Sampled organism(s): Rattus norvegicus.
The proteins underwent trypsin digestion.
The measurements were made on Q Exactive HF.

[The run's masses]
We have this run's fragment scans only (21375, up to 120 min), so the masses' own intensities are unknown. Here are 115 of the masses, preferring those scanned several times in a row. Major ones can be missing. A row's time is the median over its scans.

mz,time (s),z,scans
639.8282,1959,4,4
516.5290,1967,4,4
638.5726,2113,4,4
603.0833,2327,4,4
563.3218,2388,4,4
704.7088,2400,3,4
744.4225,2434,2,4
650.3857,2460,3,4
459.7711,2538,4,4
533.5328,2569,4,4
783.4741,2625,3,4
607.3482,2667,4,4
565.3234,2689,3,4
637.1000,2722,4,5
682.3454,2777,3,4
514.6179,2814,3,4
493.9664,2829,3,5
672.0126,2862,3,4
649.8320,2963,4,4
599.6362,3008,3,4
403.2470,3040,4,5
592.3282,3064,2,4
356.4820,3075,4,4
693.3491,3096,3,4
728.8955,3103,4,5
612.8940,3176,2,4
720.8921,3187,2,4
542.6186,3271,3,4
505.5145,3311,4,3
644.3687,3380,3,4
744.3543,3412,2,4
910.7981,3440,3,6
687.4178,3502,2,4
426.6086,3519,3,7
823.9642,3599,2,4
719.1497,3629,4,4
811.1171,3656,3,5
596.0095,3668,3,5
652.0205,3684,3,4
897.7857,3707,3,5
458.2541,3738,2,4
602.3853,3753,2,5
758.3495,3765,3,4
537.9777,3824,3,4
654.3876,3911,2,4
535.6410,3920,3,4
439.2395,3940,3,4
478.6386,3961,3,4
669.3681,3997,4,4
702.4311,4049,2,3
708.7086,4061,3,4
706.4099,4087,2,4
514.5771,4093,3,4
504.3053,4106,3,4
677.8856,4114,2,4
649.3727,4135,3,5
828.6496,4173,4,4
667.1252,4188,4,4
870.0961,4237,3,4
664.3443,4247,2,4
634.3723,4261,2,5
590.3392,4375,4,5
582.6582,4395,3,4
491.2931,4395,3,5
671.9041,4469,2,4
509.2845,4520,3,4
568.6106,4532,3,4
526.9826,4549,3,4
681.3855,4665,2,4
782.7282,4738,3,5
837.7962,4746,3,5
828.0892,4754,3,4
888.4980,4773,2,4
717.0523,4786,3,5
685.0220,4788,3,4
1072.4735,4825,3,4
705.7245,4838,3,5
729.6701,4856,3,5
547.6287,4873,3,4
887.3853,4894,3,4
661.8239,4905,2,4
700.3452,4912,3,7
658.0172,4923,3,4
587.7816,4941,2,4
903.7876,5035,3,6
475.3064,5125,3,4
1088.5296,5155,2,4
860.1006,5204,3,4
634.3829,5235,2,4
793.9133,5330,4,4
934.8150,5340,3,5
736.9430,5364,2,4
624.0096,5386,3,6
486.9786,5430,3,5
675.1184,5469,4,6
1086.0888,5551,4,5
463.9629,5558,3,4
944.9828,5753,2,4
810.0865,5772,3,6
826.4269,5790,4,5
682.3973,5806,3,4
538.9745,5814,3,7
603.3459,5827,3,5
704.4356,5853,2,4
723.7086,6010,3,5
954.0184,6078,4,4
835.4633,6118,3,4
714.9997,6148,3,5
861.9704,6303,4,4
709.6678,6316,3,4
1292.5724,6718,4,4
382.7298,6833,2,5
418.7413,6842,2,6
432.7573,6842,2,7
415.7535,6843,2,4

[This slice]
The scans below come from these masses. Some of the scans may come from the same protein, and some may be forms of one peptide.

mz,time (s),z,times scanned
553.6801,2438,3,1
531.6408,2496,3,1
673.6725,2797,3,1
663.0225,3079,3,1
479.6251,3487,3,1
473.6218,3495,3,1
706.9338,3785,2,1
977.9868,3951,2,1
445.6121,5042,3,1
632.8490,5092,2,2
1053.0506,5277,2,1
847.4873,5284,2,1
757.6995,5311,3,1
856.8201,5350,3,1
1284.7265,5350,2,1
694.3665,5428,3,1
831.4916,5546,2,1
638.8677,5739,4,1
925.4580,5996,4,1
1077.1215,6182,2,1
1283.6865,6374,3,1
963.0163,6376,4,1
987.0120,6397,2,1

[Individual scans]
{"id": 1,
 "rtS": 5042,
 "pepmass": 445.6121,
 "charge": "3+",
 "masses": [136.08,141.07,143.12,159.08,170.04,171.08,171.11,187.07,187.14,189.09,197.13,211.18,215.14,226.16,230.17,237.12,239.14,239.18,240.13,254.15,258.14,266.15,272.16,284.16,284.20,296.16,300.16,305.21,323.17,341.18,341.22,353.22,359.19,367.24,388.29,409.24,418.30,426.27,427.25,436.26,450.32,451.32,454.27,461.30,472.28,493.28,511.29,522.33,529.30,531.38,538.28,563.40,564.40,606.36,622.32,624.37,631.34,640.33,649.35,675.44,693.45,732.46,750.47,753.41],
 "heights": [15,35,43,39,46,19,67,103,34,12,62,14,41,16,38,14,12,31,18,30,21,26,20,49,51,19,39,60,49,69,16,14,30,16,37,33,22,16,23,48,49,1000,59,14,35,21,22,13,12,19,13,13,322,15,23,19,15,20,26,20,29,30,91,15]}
Candidate: LGLSTLGELK(+304.21) - very strong
Peak assignments:
* 143.12 = a2
* 159.08 = int(GE-28)
* 171.08 = int(ST-18)
* 171.11 = b2
* 187.07 = int(GE)
* 187.14 = int(TL-28)
* 189.09 = int(ST)
* 197.13 = int(TL-18)
* 215.14 = int(TL)
* 226.16 = y1^2
* 240.13 = int(GLS-18)
* 254.15 = int(TLG-18)
* 258.14 = int(GLS)
* 272.16 = int(TLG)
* 284.20 = b3
* 300.16 = int(LGE)
* 305.21 = cleaved tag
* 353.22 = b4-18
* 359.19 = int(GLST)
* 451.32 = y1
* 454.27 = b5-18
* 472.28 = b5
* 564.40 = y2
* 624.37 = b7-18
* 675.44 = y3-18
* 693.45 = y3
* 732.46 = y4-18
* 750.47 = y4
* 753.41 = b8-18

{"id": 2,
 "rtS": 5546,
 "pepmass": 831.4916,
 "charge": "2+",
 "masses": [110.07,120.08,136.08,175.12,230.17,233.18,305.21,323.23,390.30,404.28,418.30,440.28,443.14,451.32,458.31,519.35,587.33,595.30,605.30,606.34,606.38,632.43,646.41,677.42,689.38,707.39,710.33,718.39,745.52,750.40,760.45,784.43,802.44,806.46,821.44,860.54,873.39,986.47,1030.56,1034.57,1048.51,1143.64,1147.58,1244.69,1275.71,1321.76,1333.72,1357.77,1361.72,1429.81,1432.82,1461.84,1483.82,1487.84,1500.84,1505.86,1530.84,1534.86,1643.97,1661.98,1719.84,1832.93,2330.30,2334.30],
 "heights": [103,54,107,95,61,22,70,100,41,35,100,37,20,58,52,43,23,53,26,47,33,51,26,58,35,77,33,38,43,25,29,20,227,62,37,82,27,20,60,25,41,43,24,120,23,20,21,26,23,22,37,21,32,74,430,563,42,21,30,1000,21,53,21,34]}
Candidate: (+304.21)-LTILDQSEAVIR - very strong
Peak assignments:
* 175.12 = y1
* 305.21 = cleaved tag
* 390.30 = a1
* 418.30 = b1
* 458.31 = y4
* 519.35 = b2
* 632.43 = b3
* 745.52 = b4
* 784.43 = y7-18
* 802.44 = y7
* 860.54 = b5
* 1030.56 = y9
* 1143.64 = y10
* 1244.69 = y11
* 1275.71 = b9
* 1661.98 = precursor

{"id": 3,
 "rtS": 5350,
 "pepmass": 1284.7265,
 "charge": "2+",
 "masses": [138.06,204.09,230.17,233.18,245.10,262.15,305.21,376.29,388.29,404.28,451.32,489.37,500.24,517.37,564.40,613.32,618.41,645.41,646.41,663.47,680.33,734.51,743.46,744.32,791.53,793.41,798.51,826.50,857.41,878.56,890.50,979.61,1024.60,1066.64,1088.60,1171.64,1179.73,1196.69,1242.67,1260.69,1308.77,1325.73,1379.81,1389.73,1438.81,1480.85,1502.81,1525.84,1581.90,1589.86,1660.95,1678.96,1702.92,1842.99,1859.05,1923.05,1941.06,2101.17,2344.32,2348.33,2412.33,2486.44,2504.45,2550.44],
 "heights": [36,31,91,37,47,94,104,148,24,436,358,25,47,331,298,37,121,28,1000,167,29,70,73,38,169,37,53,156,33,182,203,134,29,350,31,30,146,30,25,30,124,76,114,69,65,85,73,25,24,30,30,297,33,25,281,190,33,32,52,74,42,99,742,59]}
Candidate: (+304.21)-VLEPM(+15.99)PTTAEISTSGAVLK(+304.21) - very strong
Peak assignments:
* 245.10 = int(PM(+15.99))
* 305.21 = cleaved tag
* 376.29 = a1
* 404.28 = b1
* 451.32 = y1
* 489.37 = a2
* 500.24 = int(PTTAE)
* 517.37 = b2
* 564.40 = y2
* 613.32 = int(PTTAEI)
* 618.41 = a3
* 646.41 = b3
* 663.47 = y3
* 734.51 = y4
* 743.46 = b4
* 791.53 = y5
* 826.50 = b5-64
* 878.56 = y6
* 890.50 = b5
* 979.61 = y7
* 1024.60 = b7-64
* 1066.64 = y8
* 1088.60 = b7
* 1171.64 = b8-18
* 1179.73 = y9
* 1196.69 = b9-64
* 1242.67 = b9-18
* 1260.69 = b9
* 1308.77 = y10
* 1325.73 = b10-64
* 1379.81 = y11
* 1389.73 = b10
* 1438.81 = b11-64
* 1480.85 = y12
* 1502.81 = b11
* 1525.84 = b12-64
* 1581.90 = y13
* 1589.86 = b12
* 1660.95 = y14-18
* 1678.96 = y14
* 1859.05 = y16-64
* 1923.05 = y16
* 1941.06 = b17-64
* 2101.17 = y18-64

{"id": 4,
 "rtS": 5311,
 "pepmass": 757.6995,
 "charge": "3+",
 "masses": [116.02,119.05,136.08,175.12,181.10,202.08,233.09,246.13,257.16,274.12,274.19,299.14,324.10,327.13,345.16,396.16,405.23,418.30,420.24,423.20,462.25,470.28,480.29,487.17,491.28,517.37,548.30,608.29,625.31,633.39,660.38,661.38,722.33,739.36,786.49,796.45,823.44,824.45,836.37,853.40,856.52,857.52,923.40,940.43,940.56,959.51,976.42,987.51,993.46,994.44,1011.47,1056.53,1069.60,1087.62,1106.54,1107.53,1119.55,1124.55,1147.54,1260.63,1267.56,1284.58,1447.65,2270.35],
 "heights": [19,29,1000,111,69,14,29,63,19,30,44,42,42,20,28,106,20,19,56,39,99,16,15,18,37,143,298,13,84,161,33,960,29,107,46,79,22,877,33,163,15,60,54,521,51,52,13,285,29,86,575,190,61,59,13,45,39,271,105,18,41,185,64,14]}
Candidate: (+304.21)-DAGIYYC(+57.02)LASNNYGMVR - very strong
Peak assignments:
* 136.08 = immonium Y
* 175.12 = y1
* 202.08 = int(SN)
* 246.13 = int(C(+57.02)L-28)
* 257.16 = y2-17
* 274.12 = int(C(+57.02)L)
* 274.19 = y2
* 299.14 = int(YY-28)
* 324.10 = int(YC(+57.02))
* 327.13 = int(YY)
* 345.16 = int(C(+57.02)LA)
* 405.23 = y3
* 420.24 = b1
* 462.25 = y4
* 487.17 = int(YYC(+57.02))
* 491.28 = b2
* 548.30 = b3
* 608.29 = y5-17
* 625.31 = y5
* 633.39 = a4
* 661.38 = b4
* 722.33 = y6-17
* 739.36 = y6
* 796.45 = a5
* 824.45 = b5
* 836.37 = y7-17
* 853.40 = y7
* 923.40 = y8-17
* 940.43 = y8
* 959.51 = a6
* 987.51 = b6
* 993.46 = y9-18
* 994.44 = y9-17
* 1011.47 = y9
* 1106.54 = y10-18
* 1107.53 = y10-17
* 1119.55 = a7
* 1124.55 = y10
* 1147.54 = b7
* 1260.63 = b8
* 1267.56 = y11-17
* 1284.58 = y11
* 1447.65 = y12

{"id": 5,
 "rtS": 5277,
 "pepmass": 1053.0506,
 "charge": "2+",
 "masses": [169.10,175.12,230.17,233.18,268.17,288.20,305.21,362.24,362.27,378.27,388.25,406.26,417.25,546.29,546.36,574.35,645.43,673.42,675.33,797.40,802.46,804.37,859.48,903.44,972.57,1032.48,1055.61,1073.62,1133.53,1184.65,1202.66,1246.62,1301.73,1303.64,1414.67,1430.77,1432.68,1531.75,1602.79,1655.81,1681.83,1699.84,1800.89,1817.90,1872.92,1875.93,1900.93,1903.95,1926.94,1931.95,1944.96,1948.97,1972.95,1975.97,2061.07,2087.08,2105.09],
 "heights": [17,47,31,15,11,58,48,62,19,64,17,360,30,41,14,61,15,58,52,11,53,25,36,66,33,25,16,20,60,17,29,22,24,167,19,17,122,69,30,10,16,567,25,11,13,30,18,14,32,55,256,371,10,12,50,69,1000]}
Candidate: (+304.21)-TPAVEGLTEVEEEELR - very strong
Peak assignments:
* 169.10 = int(PA)
* 175.12 = y1
* 268.17 = int(PAV)
* 288.20 = y2
* 305.21 = cleaved tag
* 378.27 = a1
* 406.26 = b1
* 417.25 = y3
* 546.29 = y4
* 546.36 = a3
* 574.35 = b3
* 645.43 = a4
* 673.42 = b4
* 675.33 = y5
* 802.46 = b5
* 804.37 = y6
* 859.48 = b6
* 903.44 = y7
* 972.57 = b7
* 1032.48 = y8
* 1055.61 = b8-18
* 1073.62 = b8
* 1133.53 = y9
* 1184.65 = b9-18
* 1202.66 = b9
* 1246.62 = y10
* 1301.73 = b10
* 1303.64 = y11
* 1414.67 = y12-18
* 1430.77 = b11
* 1432.68 = y12
* 1531.75 = y13
* 1602.79 = y14
* 1681.83 = y15-18
* 1699.84 = y15
* 1817.90 = b14
* 2105.09 = precursor

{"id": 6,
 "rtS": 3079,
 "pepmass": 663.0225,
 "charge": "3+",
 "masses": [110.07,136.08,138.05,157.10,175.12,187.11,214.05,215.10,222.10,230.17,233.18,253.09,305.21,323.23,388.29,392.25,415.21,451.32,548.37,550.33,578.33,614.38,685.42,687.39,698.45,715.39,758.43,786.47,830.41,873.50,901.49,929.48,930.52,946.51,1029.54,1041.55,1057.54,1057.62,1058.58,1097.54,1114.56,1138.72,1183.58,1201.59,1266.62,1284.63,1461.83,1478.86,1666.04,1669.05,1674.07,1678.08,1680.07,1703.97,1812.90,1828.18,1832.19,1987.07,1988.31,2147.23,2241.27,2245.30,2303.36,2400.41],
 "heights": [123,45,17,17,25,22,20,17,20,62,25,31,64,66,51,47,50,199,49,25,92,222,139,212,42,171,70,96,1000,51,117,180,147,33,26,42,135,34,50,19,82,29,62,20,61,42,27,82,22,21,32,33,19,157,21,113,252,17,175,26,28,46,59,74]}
Candidate: (+304.21)-SWHDVQGSTAYK(+304.21) - very strong
Peak assignments:
* 110.07 = immonium H
* 136.08 = immonium Y
* 187.11 = int(DV-28)
* 215.10 = int(DV)
* 253.09 = int(HD)
* 305.21 = cleaved tag
* 392.25 = b1
* 451.32 = y1
* 550.33 = a2
* 578.33 = b2
* 614.38 = y2
* 685.42 = y3
* 687.39 = a3
* 715.39 = b3
* 786.47 = y4
* 830.41 = b4
* 873.50 = y5
* 901.49 = a5
* 929.48 = b5
* 930.52 = y6
* 1029.54 = a6
* 1041.55 = y7-17
* 1057.54 = b6
* 1058.58 = y7
* 1097.54 = b7-17
* 1114.56 = b7
* 1183.58 = b8-18
* 1201.59 = b8
* 1284.63 = b9-18

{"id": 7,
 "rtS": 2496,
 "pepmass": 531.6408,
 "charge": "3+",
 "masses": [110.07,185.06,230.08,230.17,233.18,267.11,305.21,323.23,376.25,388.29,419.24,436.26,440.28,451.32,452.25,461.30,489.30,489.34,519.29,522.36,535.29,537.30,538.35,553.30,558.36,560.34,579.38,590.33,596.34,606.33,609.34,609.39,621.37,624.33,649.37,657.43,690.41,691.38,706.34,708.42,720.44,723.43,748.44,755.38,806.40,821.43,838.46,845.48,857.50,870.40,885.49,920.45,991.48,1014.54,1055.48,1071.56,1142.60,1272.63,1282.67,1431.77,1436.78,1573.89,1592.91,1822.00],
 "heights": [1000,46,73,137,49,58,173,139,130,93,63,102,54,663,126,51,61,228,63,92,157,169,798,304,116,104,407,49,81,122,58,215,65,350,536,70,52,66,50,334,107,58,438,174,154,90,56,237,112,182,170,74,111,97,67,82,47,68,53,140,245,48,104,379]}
Candidate: (+304.21)-AIC(+57.02)VHEGAK(+304.21) - very strong
Peak assignments:
* 110.07 = immonium H
* 267.11 = int(HE)
* 305.21 = cleaved tag
* 376.25 = b1
* 451.32 = y1
* 489.34 = b2
* 522.36 = y2
* 579.38 = y3
* 609.34 = y8^2
* 621.37 = a3
* 649.37 = b3
* 690.41 = y4-18
* 708.42 = y4
* 720.44 = a4
* 748.44 = b4
* 845.48 = y5
* 857.50 = a5
* 885.49 = b5
* 1014.54 = b6
* 1071.56 = b7
* 1142.60 = b8
* 1592.91 = precursor
Probably mixed in: (+304.21)-M(+15.99)TAMDNASK(+304.21) [z=3] - y2 538.35, b2 553.30, y3 609.39, b3 624.33, y4 723.43, b4 755.38, y5 838.46, b5 870.40, b7 1055.48

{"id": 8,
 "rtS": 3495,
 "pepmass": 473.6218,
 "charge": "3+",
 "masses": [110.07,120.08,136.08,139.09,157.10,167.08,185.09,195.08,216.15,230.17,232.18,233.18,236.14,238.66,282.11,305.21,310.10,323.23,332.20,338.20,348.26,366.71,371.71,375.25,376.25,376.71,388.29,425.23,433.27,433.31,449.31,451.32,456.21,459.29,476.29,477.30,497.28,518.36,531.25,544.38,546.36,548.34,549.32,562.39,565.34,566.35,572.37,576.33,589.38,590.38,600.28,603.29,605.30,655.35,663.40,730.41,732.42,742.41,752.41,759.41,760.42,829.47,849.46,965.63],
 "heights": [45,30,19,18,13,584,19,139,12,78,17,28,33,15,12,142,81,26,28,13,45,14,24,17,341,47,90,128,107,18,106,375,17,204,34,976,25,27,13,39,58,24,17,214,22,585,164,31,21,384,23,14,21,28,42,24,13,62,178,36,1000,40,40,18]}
Candidate: (+304.21)-ATLPS(-18.01)PDK(+304.21) - strong
Peak assignments:
* 139.09 = int(PS(-18.01)-28)
* 167.08 = int(PS(-18.01))
* 282.11 = int(S(-18.01)PD)
* 305.21 = cleaved tag
* 332.20 = y3^2
* 348.26 = a1
* 366.71 = y4^2
* 376.25 = b1
* 433.31 = y1-18
* 449.31 = a2
* 451.32 = y1
* 459.29 = b2-18
* 477.30 = b2
* 548.34 = y2-18
* 549.32 = y2-17
* 562.39 = a3
* 566.35 = y2
* 572.37 = b3-18
* 590.38 = b3
* 663.40 = y3
* 732.42 = y4
* 829.47 = y5

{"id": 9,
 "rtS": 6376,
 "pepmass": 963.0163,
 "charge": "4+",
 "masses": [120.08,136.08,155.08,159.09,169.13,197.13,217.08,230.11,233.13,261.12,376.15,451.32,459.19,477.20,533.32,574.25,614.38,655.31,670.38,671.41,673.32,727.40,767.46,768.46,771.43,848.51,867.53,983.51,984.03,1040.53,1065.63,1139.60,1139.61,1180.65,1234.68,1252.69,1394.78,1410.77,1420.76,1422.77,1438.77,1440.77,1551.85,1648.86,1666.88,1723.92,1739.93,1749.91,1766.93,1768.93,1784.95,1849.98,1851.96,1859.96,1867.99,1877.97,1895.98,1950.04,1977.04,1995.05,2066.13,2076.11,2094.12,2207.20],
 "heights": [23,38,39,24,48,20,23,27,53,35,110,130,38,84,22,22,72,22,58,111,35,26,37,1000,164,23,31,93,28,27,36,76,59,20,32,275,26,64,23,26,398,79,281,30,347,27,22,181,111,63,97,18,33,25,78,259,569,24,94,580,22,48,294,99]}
Candidate: (+304.21)-VEHTPN(+0.98)GVLWLDTQVVLAMPYDTPVPGYK(+304.21) - very strong
Peak assignments:
* 136.08 = immonium Y
* 155.08 = int(PG)
* 159.09 = immonium W
* 169.13 = int(PV-28)
* 197.13 = int(PV)
* 217.08 = int(DT)
* 230.11 = int(TQ)
* 233.13 = int(PY-28)
* 261.12 = int(PY)
* 376.15 = int(PYD)
* 451.32 = y1
* 477.20 = int(PYDT)
* 533.32 = b2
* 574.25 = int(PYDTP)
* 614.38 = y2
* 670.38 = b3
* 671.41 = y3
* 673.32 = int(PYDTPV)
* 768.46 = y4
* 771.43 = b4
* 867.53 = y5
* 983.51 = b6
* 1040.53 = b7
* 1065.63 = y7
* 1139.60 = b8
* 1180.65 = y8
* 1234.68 = b9-18
* 1252.69 = b9
* 1410.77 = a10
* 1420.76 = b10-18
* 1438.77 = b10
* 1440.77 = y10
* 1551.85 = b11
* 1648.86 = b12-18
* 1666.88 = b12
* 1749.91 = b13-18
* 1867.99 = a14
* 1877.97 = b14-18
* 1895.98 = b14
* 1977.04 = b15-18
* 1995.05 = b15
* 2066.13 = a16
* 2076.11 = b16-18
* 2094.12 = b16
* 2207.20 = b17

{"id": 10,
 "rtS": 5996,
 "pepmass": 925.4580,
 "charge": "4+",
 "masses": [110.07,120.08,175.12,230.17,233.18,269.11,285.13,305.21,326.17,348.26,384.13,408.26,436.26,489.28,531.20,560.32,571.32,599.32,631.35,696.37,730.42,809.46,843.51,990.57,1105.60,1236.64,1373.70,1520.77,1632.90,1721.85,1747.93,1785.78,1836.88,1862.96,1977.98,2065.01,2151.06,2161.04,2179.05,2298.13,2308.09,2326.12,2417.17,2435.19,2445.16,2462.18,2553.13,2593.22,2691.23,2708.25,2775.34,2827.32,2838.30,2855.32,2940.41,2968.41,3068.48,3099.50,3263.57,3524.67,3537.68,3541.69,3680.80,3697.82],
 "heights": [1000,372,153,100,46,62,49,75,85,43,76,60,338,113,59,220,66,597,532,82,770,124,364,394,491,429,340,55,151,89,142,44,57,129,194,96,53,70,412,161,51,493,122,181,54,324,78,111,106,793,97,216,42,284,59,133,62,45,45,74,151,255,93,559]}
Candidate: (+304.21)-MYPIDFEK(+304.21)DDDSNFHMDFIVAASNLR - very strong
Peak assignments:
* 110.07 = immonium H
* 120.08 = immonium F
* 175.12 = y1
* 269.11 = int(HM)
* 285.13 = int(FH)
* 305.21 = cleaved tag
* 326.17 = int(PID)
* 384.13 = int(HMD)
* 408.26 = a1
* 436.26 = b1
* 489.28 = y4
* 531.20 = int(FHMD)
* 560.32 = y5
* 571.32 = a2
* 599.32 = b2
* 631.35 = y6
* 696.37 = b3
* 730.42 = y7
* 809.46 = b4
* 843.51 = y8
* 990.57 = y9
* 1105.60 = y10
* 1236.64 = y11
* 1373.70 = y12
* 1520.77 = y13
* 1632.90 = b8
* 1721.85 = y15
* 1747.93 = b9
* 1836.88 = y16
* 1862.96 = b10
* 1977.98 = b11
* 2065.01 = b12
* 2151.06 = a13
* 2161.04 = b13-18
* 2179.05 = b13
* 2298.13 = a14
* 2326.12 = b14
* 2445.16 = b15-18
* 2691.23 = b17-18
* 2775.34 = y21
* 2838.30 = b18-18
* 3068.48 = b20
* 3263.57 = y25

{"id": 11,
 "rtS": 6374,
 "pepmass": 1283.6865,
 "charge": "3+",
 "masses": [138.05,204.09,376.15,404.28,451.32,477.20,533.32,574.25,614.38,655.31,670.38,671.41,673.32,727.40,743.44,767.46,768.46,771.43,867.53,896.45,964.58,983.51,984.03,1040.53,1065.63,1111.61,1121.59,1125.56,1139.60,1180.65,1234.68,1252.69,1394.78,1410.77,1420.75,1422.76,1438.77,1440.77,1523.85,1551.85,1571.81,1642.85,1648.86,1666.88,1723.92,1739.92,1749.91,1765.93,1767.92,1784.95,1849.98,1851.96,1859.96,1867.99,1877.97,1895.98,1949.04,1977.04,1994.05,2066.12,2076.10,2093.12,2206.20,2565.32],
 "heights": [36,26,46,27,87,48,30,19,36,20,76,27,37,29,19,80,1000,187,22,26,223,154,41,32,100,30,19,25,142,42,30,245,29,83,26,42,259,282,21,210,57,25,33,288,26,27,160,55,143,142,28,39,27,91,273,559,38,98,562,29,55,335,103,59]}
Same neutral mass as scan 9, in a different charge state and at about the same time. Shared peaks include that scan's y1, y2, y3, y4, y5, y7, y8 and y10.
Candidate: (+304.21)-VEHTPN(+0.98)GVLWLDTQVVLAMPYDTPVPGYK(+304.21) - very strong
Peak assignments:
* 376.15 = int(PYD)
* 404.28 = b1
* 451.32 = y1
* 477.20 = int(PYDT)
* 533.32 = b2
* 574.25 = int(PYDTP)
* 614.38 = y2
* 670.38 = b3
* 671.41 = y3
* 673.32 = int(PYDTPV)
* 743.44 = a4
* 768.46 = y4
* 771.43 = b4
* 867.53 = y5
* 964.58 = y6
* 983.51 = b6
* 1040.53 = b7
* 1065.63 = y7
* 1111.61 = a8
* 1121.59 = b8-18
* 1139.60 = b8
* 1180.65 = y8
* 1234.68 = b9-18
* 1252.69 = b9
* 1410.77 = a10
* 1420.75 = b10-18
* 1422.76 = y10-18
* 1438.77 = b10
* 1440.77 = y10
* 1523.85 = a11
* 1551.85 = b11
* 1571.81 = y11
* 1642.85 = y12
* 1648.86 = b12-18
* 1666.88 = b12
* 1739.92 = a13
* 1749.91 = b13-18
* 1767.92 = b13
* 1867.99 = a14
* 1877.97 = b14-18
* 1895.98 = b14
* 1977.04 = b15-18
* 2076.10 = b16-18

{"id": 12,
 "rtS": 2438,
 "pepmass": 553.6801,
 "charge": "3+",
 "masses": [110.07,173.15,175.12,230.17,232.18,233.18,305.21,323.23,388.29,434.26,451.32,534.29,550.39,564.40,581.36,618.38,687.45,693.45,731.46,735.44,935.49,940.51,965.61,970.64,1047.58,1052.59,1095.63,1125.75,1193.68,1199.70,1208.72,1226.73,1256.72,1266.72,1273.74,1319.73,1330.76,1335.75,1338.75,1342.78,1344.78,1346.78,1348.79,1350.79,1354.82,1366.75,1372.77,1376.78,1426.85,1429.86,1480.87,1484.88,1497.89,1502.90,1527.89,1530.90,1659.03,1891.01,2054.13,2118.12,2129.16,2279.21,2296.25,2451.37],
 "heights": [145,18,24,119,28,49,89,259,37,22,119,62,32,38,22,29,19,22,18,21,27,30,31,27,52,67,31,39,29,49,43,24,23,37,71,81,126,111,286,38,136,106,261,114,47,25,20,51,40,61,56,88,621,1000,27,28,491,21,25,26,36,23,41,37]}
Candidate: (+304.21)-GGDK(+304.21)ELK(+304.21) - strong
Peak assignments:
* 305.21 = cleaved tag
* 451.32 = y1
* 534.29 = b3
* 564.40 = y2
* 693.45 = y3
* 1095.63 = b5
* 1125.75 = y4
* 1208.72 = b6
* 1659.03 = precursor

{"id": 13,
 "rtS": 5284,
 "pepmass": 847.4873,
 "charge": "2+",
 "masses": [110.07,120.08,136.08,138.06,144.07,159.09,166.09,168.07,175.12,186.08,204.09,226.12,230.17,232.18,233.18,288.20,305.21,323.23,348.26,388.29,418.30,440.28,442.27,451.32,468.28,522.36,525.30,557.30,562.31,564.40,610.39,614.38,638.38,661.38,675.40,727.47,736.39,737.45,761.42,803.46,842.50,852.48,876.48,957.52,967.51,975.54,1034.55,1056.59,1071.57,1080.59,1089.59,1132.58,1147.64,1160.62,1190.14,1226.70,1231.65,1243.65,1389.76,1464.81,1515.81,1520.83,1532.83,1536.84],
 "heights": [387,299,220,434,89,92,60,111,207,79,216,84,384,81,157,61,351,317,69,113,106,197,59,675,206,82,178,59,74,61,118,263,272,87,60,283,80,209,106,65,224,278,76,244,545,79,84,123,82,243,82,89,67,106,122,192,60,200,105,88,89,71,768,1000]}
Candidate: (+304.21)-YGLVDDLYK(+304.21) - very strong
Peak assignments:
* 136.08 = immonium Y
* 305.21 = cleaved tag
* 440.28 = a1
* 451.32 = y1
* 468.28 = b1
* 525.30 = b2
* 610.39 = a3
* 614.38 = y2
* 638.38 = b3
* 727.47 = y3
* 737.45 = b4
* 842.50 = y4
* 852.48 = b5
* 957.52 = y5
* 967.51 = b6
* 1056.59 = y6
* 1080.59 = b7
* 1226.70 = y8
* 1243.65 = b8

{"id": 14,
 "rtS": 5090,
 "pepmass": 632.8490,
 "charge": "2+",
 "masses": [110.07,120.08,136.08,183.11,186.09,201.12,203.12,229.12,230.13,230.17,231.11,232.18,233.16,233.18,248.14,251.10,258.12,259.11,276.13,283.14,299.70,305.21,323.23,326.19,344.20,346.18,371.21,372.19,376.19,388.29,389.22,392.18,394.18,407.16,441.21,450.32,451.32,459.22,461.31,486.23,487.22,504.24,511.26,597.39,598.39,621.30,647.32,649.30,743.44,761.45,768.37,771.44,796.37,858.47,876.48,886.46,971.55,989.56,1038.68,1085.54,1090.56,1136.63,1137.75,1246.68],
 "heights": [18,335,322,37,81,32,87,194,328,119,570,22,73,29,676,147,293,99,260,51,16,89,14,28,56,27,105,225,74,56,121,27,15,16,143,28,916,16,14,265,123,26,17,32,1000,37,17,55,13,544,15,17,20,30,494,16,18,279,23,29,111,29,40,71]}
Candidate: QFLDYFK(+304.21) - very strong
Peak assignments:
* 120.08 = immonium F
* 136.08 = immonium Y
* 201.12 = int(LD-28)
* 229.12 = int(LD)
* 248.14 = a2
* 258.12 = b2-18
* 259.11 = b2-17
* 276.13 = b2
* 305.21 = cleaved tag
* 371.21 = b3-18
* 372.19 = b3-17
* 376.19 = int(FLD)
* 389.22 = b3
* 392.18 = int(LDY)
* 451.32 = y1
* 486.23 = b4-18
* 487.22 = b4-17
* 504.24 = b4
* 598.39 = y2
* 649.30 = b5-18
* 743.44 = y3-18
* 761.45 = y3
* 796.37 = b6-18
* 858.47 = y4-18
* 876.48 = y4
* 971.55 = y5-18
* 989.56 = y5
* 1136.63 = y6

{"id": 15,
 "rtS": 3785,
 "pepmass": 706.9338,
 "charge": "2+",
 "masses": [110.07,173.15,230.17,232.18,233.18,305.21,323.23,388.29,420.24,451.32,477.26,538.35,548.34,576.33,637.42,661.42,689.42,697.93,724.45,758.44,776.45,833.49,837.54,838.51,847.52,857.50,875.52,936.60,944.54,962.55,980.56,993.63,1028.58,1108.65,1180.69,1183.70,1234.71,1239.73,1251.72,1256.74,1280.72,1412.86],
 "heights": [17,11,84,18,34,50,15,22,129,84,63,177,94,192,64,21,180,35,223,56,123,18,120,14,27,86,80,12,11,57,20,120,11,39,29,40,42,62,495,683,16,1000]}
Candidate: (+304.21)-DGVISVSK(+304.21) - very strong
Peak assignments:
* 305.21 = cleaved tag
* 420.24 = b1
* 451.32 = y1
* 477.26 = b2
* 538.35 = y2
* 548.34 = a3
* 576.33 = b3
* 637.42 = y3
* 661.42 = a4
* 689.42 = b4
* 697.93 = precursor-18^2
* 724.45 = y4
* 758.44 = b5-18
* 776.45 = b5
* 837.54 = y5
* 847.52 = a6
* 857.50 = b6-18
* 875.52 = b6
* 936.60 = y6
* 944.54 = b7-18
* 962.55 = b7
* 993.63 = y7
* 1412.86 = precursor

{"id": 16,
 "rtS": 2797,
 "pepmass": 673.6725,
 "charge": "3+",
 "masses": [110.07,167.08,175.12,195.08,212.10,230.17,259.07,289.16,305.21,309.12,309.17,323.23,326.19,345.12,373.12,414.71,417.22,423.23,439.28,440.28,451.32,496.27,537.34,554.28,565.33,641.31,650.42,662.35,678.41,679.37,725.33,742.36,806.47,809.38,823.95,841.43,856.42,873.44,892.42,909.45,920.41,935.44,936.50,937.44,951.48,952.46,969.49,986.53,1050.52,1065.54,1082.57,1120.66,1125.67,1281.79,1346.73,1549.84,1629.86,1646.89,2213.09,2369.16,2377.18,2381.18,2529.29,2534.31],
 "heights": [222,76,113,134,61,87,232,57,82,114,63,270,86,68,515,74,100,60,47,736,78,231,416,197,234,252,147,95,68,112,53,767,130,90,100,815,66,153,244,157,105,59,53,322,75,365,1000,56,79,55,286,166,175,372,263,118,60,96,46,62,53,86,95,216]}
Candidate: (+304.21)-QM(+15.99)N(-17.03)PYIQVTSHQNR - weak; or (+304.21)-Q(-17.03)M(+15.99)NPYIQVTSHQNR - very weak
Same sequence; the site is what is uncertain.
Peak assignments for the leading candidate:
* 110.07 = immonium H
* 167.08 = int(N(-17.03)P-28)
* 175.12 = y1
* 195.08 = int(N(-17.03)P)
* 289.16 = y2
* 305.21 = cleaved tag
* 417.22 = y3
* 554.28 = y4
* 641.31 = y5
* 725.33 = y6-17
* 742.36 = y6
* 841.43 = y7
* 873.44 = b5-64
* 909.45 = a5
* 920.41 = b5-17
* 937.44 = b5
* 951.48 = y8-18
* 952.46 = y8-17
* 969.49 = y8
* 986.53 = b6-64
* 1050.52 = b6
* 1065.54 = y9-17
* 1082.57 = y9

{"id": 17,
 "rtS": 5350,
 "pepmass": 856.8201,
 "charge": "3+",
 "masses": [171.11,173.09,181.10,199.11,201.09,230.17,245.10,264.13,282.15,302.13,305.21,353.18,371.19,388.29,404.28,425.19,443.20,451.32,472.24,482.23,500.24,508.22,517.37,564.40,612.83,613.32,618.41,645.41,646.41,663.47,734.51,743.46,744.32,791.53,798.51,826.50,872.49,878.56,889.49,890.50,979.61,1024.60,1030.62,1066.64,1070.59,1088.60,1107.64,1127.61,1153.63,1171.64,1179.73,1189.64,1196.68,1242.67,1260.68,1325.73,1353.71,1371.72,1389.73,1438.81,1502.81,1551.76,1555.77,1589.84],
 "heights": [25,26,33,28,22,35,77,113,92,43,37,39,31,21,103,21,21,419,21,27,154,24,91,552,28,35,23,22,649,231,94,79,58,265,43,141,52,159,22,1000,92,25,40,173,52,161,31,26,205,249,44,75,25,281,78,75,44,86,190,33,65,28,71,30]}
Same neutral mass as scan 3, in a different charge state and at about the same time. Shared peaks include that scan's y2, y3, y4, y5, y6, y7, y8 and y9.
Candidate: (+304.21)-VLEPM(+15.99)PTTAEISTSGAVLK(+304.21) - very strong
Peak assignments:
* 171.11 = int(AV)
* 173.09 = int(TA)
* 181.10 = int(PT-18)
* 199.11 = int(PT)
* 201.09 = int(AE)
* 245.10 = int(PM(+15.99))
* 302.13 = int(TAE)
* 305.21 = cleaved tag
* 371.19 = int(PTTA)
* 404.28 = b1
* 443.20 = int(PM(+15.99)PT)
* 451.32 = y1
* 500.24 = int(PTTAE)
* 517.37 = b2
* 564.40 = y2
* 613.32 = int(PTTAEI)
* 618.41 = a3
* 646.41 = b3
* 663.47 = y3
* 734.51 = y4
* 743.46 = b4
* 791.53 = y5
* 826.50 = b5-64
* 872.49 = b5-18
* 878.56 = y6
* 890.50 = b5
* 979.61 = y7
* 1024.60 = b7-64
* 1066.64 = y8
* 1070.59 = b7-18
* 1088.60 = b7
* 1171.64 = b8-18
* 1179.73 = y9
* 1189.64 = b8
* 1196.68 = b9-64
* 1242.67 = b9-18
* 1260.68 = b9
* 1325.73 = b10-64
* 1371.72 = b10-18
* 1389.73 = b10
* 1438.81 = b11-64
* 1502.81 = b11
* 1589.84 = b12

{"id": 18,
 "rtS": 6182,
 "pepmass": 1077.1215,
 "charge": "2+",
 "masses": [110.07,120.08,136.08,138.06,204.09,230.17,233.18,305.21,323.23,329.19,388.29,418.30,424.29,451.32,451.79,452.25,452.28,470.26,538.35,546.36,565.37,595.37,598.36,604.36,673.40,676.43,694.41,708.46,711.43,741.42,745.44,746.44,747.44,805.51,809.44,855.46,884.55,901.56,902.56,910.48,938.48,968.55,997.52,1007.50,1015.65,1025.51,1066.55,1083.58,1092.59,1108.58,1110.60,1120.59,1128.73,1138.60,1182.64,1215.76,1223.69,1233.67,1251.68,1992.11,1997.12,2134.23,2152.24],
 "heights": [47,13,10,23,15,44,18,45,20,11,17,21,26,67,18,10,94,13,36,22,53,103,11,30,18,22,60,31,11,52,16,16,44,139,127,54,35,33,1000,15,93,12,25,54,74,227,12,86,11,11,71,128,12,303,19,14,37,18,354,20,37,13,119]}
Candidate: (+304.21)-FLEDESLLPPLGSK(+304.21) - very strong
Peak assignments:
* 120.08 = immonium F
* 305.21 = cleaved tag
* 424.29 = a1
* 451.32 = y1
* 452.25 = int(PPLGS)
* 452.28 = b1
* 538.35 = y2
* 565.37 = b2
* 595.37 = y3
* 694.41 = b3
* 708.46 = y4
* 805.51 = y5
* 809.44 = b4
* 884.55 = y6-18
* 902.56 = y6
* 910.48 = a5
* 938.48 = b5
* 997.52 = a6
* 1007.50 = b6-18
* 1015.65 = y7
* 1025.51 = b6
* 1110.60 = a7
* 1120.59 = b7-18
* 1128.73 = y8
* 1138.60 = b7
* 1215.76 = y9
* 1223.69 = a8
* 1233.67 = b8-18
* 1251.68 = b8

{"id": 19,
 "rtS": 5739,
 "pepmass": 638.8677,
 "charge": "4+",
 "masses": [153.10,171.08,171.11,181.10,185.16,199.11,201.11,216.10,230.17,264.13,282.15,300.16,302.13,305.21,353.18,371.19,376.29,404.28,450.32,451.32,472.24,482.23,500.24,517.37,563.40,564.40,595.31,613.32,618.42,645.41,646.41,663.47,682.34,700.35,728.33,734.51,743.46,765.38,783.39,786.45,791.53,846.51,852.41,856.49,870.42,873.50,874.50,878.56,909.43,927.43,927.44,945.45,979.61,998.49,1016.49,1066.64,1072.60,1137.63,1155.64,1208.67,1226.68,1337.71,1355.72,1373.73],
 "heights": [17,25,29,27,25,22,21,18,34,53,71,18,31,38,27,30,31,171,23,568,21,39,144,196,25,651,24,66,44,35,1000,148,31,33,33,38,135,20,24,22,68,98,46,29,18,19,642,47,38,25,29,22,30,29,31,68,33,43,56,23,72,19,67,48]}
Relative to scan 3, this peptide measures about 16.00 Da lighter. Recurring here: that scan's y1, y2, y3, y4, y5, y6, y7 and y8. Shifted by that mass: that scan's b5 to 874.50, b7 to 1072.60, b10 to 1373.73.
Candidate: (+304.21)-VLEPMPTTAEISTSGAVLK(+304.21) - very strong
Peak assignments:
* 171.11 = int(AV)
* 181.10 = int(PT-18)
* 199.11 = int(PT)
* 216.10 = int(SGA)
* 282.15 = int(PTT-18)
* 300.16 = int(PTT)
* 302.13 = int(TAE)
* 305.21 = cleaved tag
* 371.19 = int(PTTA)
* 376.29 = a1
* 404.28 = b1
* 451.32 = y1
* 500.24 = int(PTTAE)
* 517.37 = b2
* 564.40 = y2
* 613.32 = int(PTTAEI)
* 618.42 = a3
* 646.41 = b3
* 663.47 = y3
* 734.51 = y4
* 743.46 = b4
* 791.53 = y5
* 846.51 = a5
* 856.49 = b5-18
* 874.50 = b5
* 878.56 = y6
* 979.61 = y7
* 1066.64 = y8
* 1072.60 = b7
* 1155.64 = b8-18
* 1226.68 = b9-18
* 1355.72 = b10-18
* 1373.73 = b10

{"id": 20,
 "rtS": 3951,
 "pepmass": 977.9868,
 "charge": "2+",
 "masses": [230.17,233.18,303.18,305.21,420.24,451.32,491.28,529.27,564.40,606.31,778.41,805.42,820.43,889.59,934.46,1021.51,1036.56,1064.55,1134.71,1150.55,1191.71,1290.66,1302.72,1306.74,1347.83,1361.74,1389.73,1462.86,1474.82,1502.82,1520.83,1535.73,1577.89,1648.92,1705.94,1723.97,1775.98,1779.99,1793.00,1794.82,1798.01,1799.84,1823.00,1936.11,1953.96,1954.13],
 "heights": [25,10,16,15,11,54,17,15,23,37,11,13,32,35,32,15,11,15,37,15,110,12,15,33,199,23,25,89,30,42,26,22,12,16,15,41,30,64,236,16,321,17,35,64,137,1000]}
Candidate: (+304.21)-DSGQLTDEYLPEQR - strong
Peak assignments:
* 303.18 = y2
* 305.21 = cleaved tag
* 420.24 = b1
* 529.27 = y4
* 934.46 = y7
* 1021.51 = b7
* 1150.55 = b8
* 1535.73 = y13

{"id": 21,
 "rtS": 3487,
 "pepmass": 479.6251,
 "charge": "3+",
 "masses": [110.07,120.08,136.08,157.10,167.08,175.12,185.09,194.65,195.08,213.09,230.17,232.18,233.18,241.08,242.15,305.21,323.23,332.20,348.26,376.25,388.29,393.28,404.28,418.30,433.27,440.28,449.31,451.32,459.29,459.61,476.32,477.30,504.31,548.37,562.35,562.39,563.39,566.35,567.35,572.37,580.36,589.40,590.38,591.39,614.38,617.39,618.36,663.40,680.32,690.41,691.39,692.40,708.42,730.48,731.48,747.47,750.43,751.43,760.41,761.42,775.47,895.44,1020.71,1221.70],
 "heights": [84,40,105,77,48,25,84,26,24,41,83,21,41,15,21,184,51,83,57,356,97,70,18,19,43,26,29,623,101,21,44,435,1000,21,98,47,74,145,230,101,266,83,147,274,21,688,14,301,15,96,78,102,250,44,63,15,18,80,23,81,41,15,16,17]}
Relative to scan 8, this peptide measures about 18.01 Da heavier. Recurring here: scan 8's b1, b2, b3, y1, y2, y3 and y3^2. Moved by the same mass: that scan's y4 to 750.43.
Candidate: (+304.21)-ATLPSPDK(+304.21) - very strong
Peak assignments:
* 305.21 = cleaved tag
* 332.20 = y3^2
* 348.26 = a1
* 376.25 = b1
* 449.31 = a2
* 451.32 = y1
* 459.29 = b2-18
* 477.30 = b2
* 562.39 = a3
* 566.35 = y2
* 572.37 = b3-18
* 590.38 = b3
* 663.40 = y3
* 750.43 = y4

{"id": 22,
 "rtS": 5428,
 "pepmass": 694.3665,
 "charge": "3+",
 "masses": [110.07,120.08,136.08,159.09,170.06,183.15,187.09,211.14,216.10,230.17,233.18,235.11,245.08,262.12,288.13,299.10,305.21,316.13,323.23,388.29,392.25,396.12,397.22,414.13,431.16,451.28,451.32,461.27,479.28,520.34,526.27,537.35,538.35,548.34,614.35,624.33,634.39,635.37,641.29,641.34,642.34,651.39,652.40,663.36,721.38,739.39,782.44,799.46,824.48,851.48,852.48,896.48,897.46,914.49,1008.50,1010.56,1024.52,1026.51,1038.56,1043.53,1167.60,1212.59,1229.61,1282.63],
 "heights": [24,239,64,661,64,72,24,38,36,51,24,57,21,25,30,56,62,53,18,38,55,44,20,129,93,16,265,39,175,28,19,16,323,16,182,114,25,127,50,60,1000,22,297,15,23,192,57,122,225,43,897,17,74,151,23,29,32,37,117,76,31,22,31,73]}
Candidate: (+304.21)-SSYPIWEDFNSK(+304.21) - very strong
Peak assignments:
* 120.08 = immonium F
* 136.08 = immonium Y
* 159.09 = immonium W
* 183.15 = int(PI-28)
* 211.14 = int(PI)
* 245.08 = int(ED)
* 262.12 = int(FN)
* 288.13 = int(WE-28)
* 305.21 = cleaved tag
* 316.13 = int(WE)
* 392.25 = b1
* 397.22 = int(PIW)
* 431.16 = int(WED)
* 451.28 = a2
* 451.32 = y1
* 461.27 = b2-18
* 479.28 = b2
* 520.34 = y2-18
* 526.27 = int(PIWE)
* 538.35 = y2
* 614.35 = a3
* 624.33 = b3-18
* 634.39 = y3-18
* 635.37 = y3-17
* 641.29 = int(PIWED)
* 642.34 = b3
* 652.40 = y3
* 721.38 = b4-18
* 739.39 = b4
* 782.44 = y4-17
* 799.46 = y4
* 824.48 = a5
* 852.48 = b5
* 896.48 = y5-18
* 897.46 = y5-17
* 914.49 = y5
* 1010.56 = a6
* 1026.51 = y6-17
* 1038.56 = b6
* 1043.53 = y6
* 1167.60 = b7
* 1212.59 = y7-17
* 1229.61 = y7
* 1282.63 = b8

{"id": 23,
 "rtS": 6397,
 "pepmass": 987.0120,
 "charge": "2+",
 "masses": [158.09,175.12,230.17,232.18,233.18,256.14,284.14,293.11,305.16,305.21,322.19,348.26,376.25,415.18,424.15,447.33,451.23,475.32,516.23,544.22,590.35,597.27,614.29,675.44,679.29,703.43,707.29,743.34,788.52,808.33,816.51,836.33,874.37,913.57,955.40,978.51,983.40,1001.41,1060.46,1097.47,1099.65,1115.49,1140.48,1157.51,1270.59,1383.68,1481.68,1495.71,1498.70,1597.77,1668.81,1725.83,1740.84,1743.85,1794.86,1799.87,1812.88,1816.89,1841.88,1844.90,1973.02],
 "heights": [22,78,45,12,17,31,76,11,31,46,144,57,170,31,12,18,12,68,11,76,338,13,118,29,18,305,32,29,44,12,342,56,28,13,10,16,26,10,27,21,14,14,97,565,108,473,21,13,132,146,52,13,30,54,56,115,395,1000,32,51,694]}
Candidate: (+304.21)-AVDLIPWMEYEFR - very strong
Peak assignments:
* 158.09 = y1-17
* 175.12 = y1
* 256.14 = int(PW-28)
* 284.14 = int(PW)
* 293.11 = int(EY)
* 305.16 = y2-17
* 305.21 = cleaved tag
* 322.19 = y2
* 348.26 = a1
* 376.25 = b1
* 415.18 = int(PWM)
* 424.15 = int(MEY)
* 447.33 = a2
* 451.23 = y3
* 475.32 = b2
* 544.22 = int(PWME)
* 590.35 = b3
* 597.27 = y4-17
* 614.29 = y4
* 675.44 = a4
* 703.43 = b4
* 707.29 = int(PWMEY)
* 743.34 = y5
* 788.52 = a5
* 816.51 = b5
* 836.33 = int(PWMEYE)
* 874.37 = y6
* 913.57 = b6
* 978.51 = precursor-17^2
* 1060.46 = y7
* 1099.65 = b7
* 1140.48 = y8-17
* 1157.51 = y8
* 1270.59 = y9
* 1383.68 = y10
* 1481.68 = y11-17
* 1498.70 = y11
* 1597.77 = y12
* 1973.02 = precursor

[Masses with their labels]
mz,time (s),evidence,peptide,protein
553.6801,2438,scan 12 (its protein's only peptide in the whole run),(+304.21)-GGDK(+304.21)ELK(+304.21),Shank2 (rests on one peptide)
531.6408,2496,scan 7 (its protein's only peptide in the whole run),(+304.21)-AIC(+57.02)VHEGAK(+304.21),Dars2 (rests on one peptide)
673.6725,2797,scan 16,(+304.21)-QM(+15.99)N(-17.03)PYIQVTSHQNR (uncertain),"Uba1, if the peptide is right"
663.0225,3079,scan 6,(+304.21)-SWHDVQGSTAYK(+304.21),a variant or close relative of Tpd52l2
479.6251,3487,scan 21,(+304.21)-ATLPSPDK(+304.21),Uba1
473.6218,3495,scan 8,(+304.21)-ATLPS(-18.01)PDK(+304.21),Uba1
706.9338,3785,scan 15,(+304.21)-DGVISVSK(+304.21),Nid2
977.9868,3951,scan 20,(+304.21)-DSGQLTDEYLPEQR,Nid2
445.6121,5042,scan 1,LGLSTLGELK(+304.21),Tpd52l2
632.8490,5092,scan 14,QFLDYFK(+304.21),Uba1
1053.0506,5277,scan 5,(+304.21)-TPAVEGLTEVEEEELR,Tpd52l2
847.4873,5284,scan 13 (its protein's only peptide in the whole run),(+304.21)-YGLVDDLYK(+304.21),Atrnl1 (rests on one peptide)
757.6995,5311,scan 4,(+304.21)-DAGIYYC(+57.02)LASNNYGMVR,Cntn1
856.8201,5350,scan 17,(+304.21)-VLEPM(+15.99)PTTAEISTSGAVLK(+304.21),Cntn1
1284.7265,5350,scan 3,(+304.21)-VLEPM(+15.99)PTTAEISTSGAVLK(+304.21),Cntn1
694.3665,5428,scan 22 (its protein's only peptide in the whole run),(+304.21)-SSYPIWEDFNSK(+304.21),Mtss2 (rests on one peptide)
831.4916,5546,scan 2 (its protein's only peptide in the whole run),(+304.21)-LTILDQSEAVIR,Traf6 (rests on one peptide)
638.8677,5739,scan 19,(+304.21)-VLEPMPTTAEISTSGAVLK(+304.21),Cntn1
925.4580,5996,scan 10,(+304.21)-MYPIDFEK(+304.21)DDDSNFHMDFIVAASNLR,Uba1
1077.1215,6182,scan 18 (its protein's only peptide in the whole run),(+304.21)-FLEDESLLPPLGSK(+304.21),Pld2 (rests on one peptide)
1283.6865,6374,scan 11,(+304.21)-VEHTPN(+0.98)GVLWLDTQVVLAMPYDTPVPGYK(+304.21),Pygb
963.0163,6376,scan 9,(+304.21)-VEHTPN(+0.98)GVLWLDTQVVLAMPYDTPVPGYK(+304.21),Pygb
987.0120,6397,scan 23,(+304.21)-AVDLIPWMEYEFR,Cntn1

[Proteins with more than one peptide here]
- Scans 1, 5 and 6: 3 peptides of Tumor protein D54 (Tpd52l2, Q6PCT3) or of its close relatives.
- Scans 3, 4, 17, 19 and 23: 3 peptides of Contactin-1 (Cntn1, Q63198). These scans cover residues 108-124, 278-296 and 670-682 of its 1021 residues.
- Scans 8, 10, 14 and 21: 3 peptides of Ubiquitin-like modifier-activating enzyme 1 (Uba1, Q5U300). These scans cover residues 831-838, 844-869 and 974-980 of its 1058 residues. Scan 16 may belong here too.
- Scans 15 and 20: 2 peptides of Nidogen-2 (Nid2, B5DFC9). These scans cover residues 1357-1378 of its 1396 residues.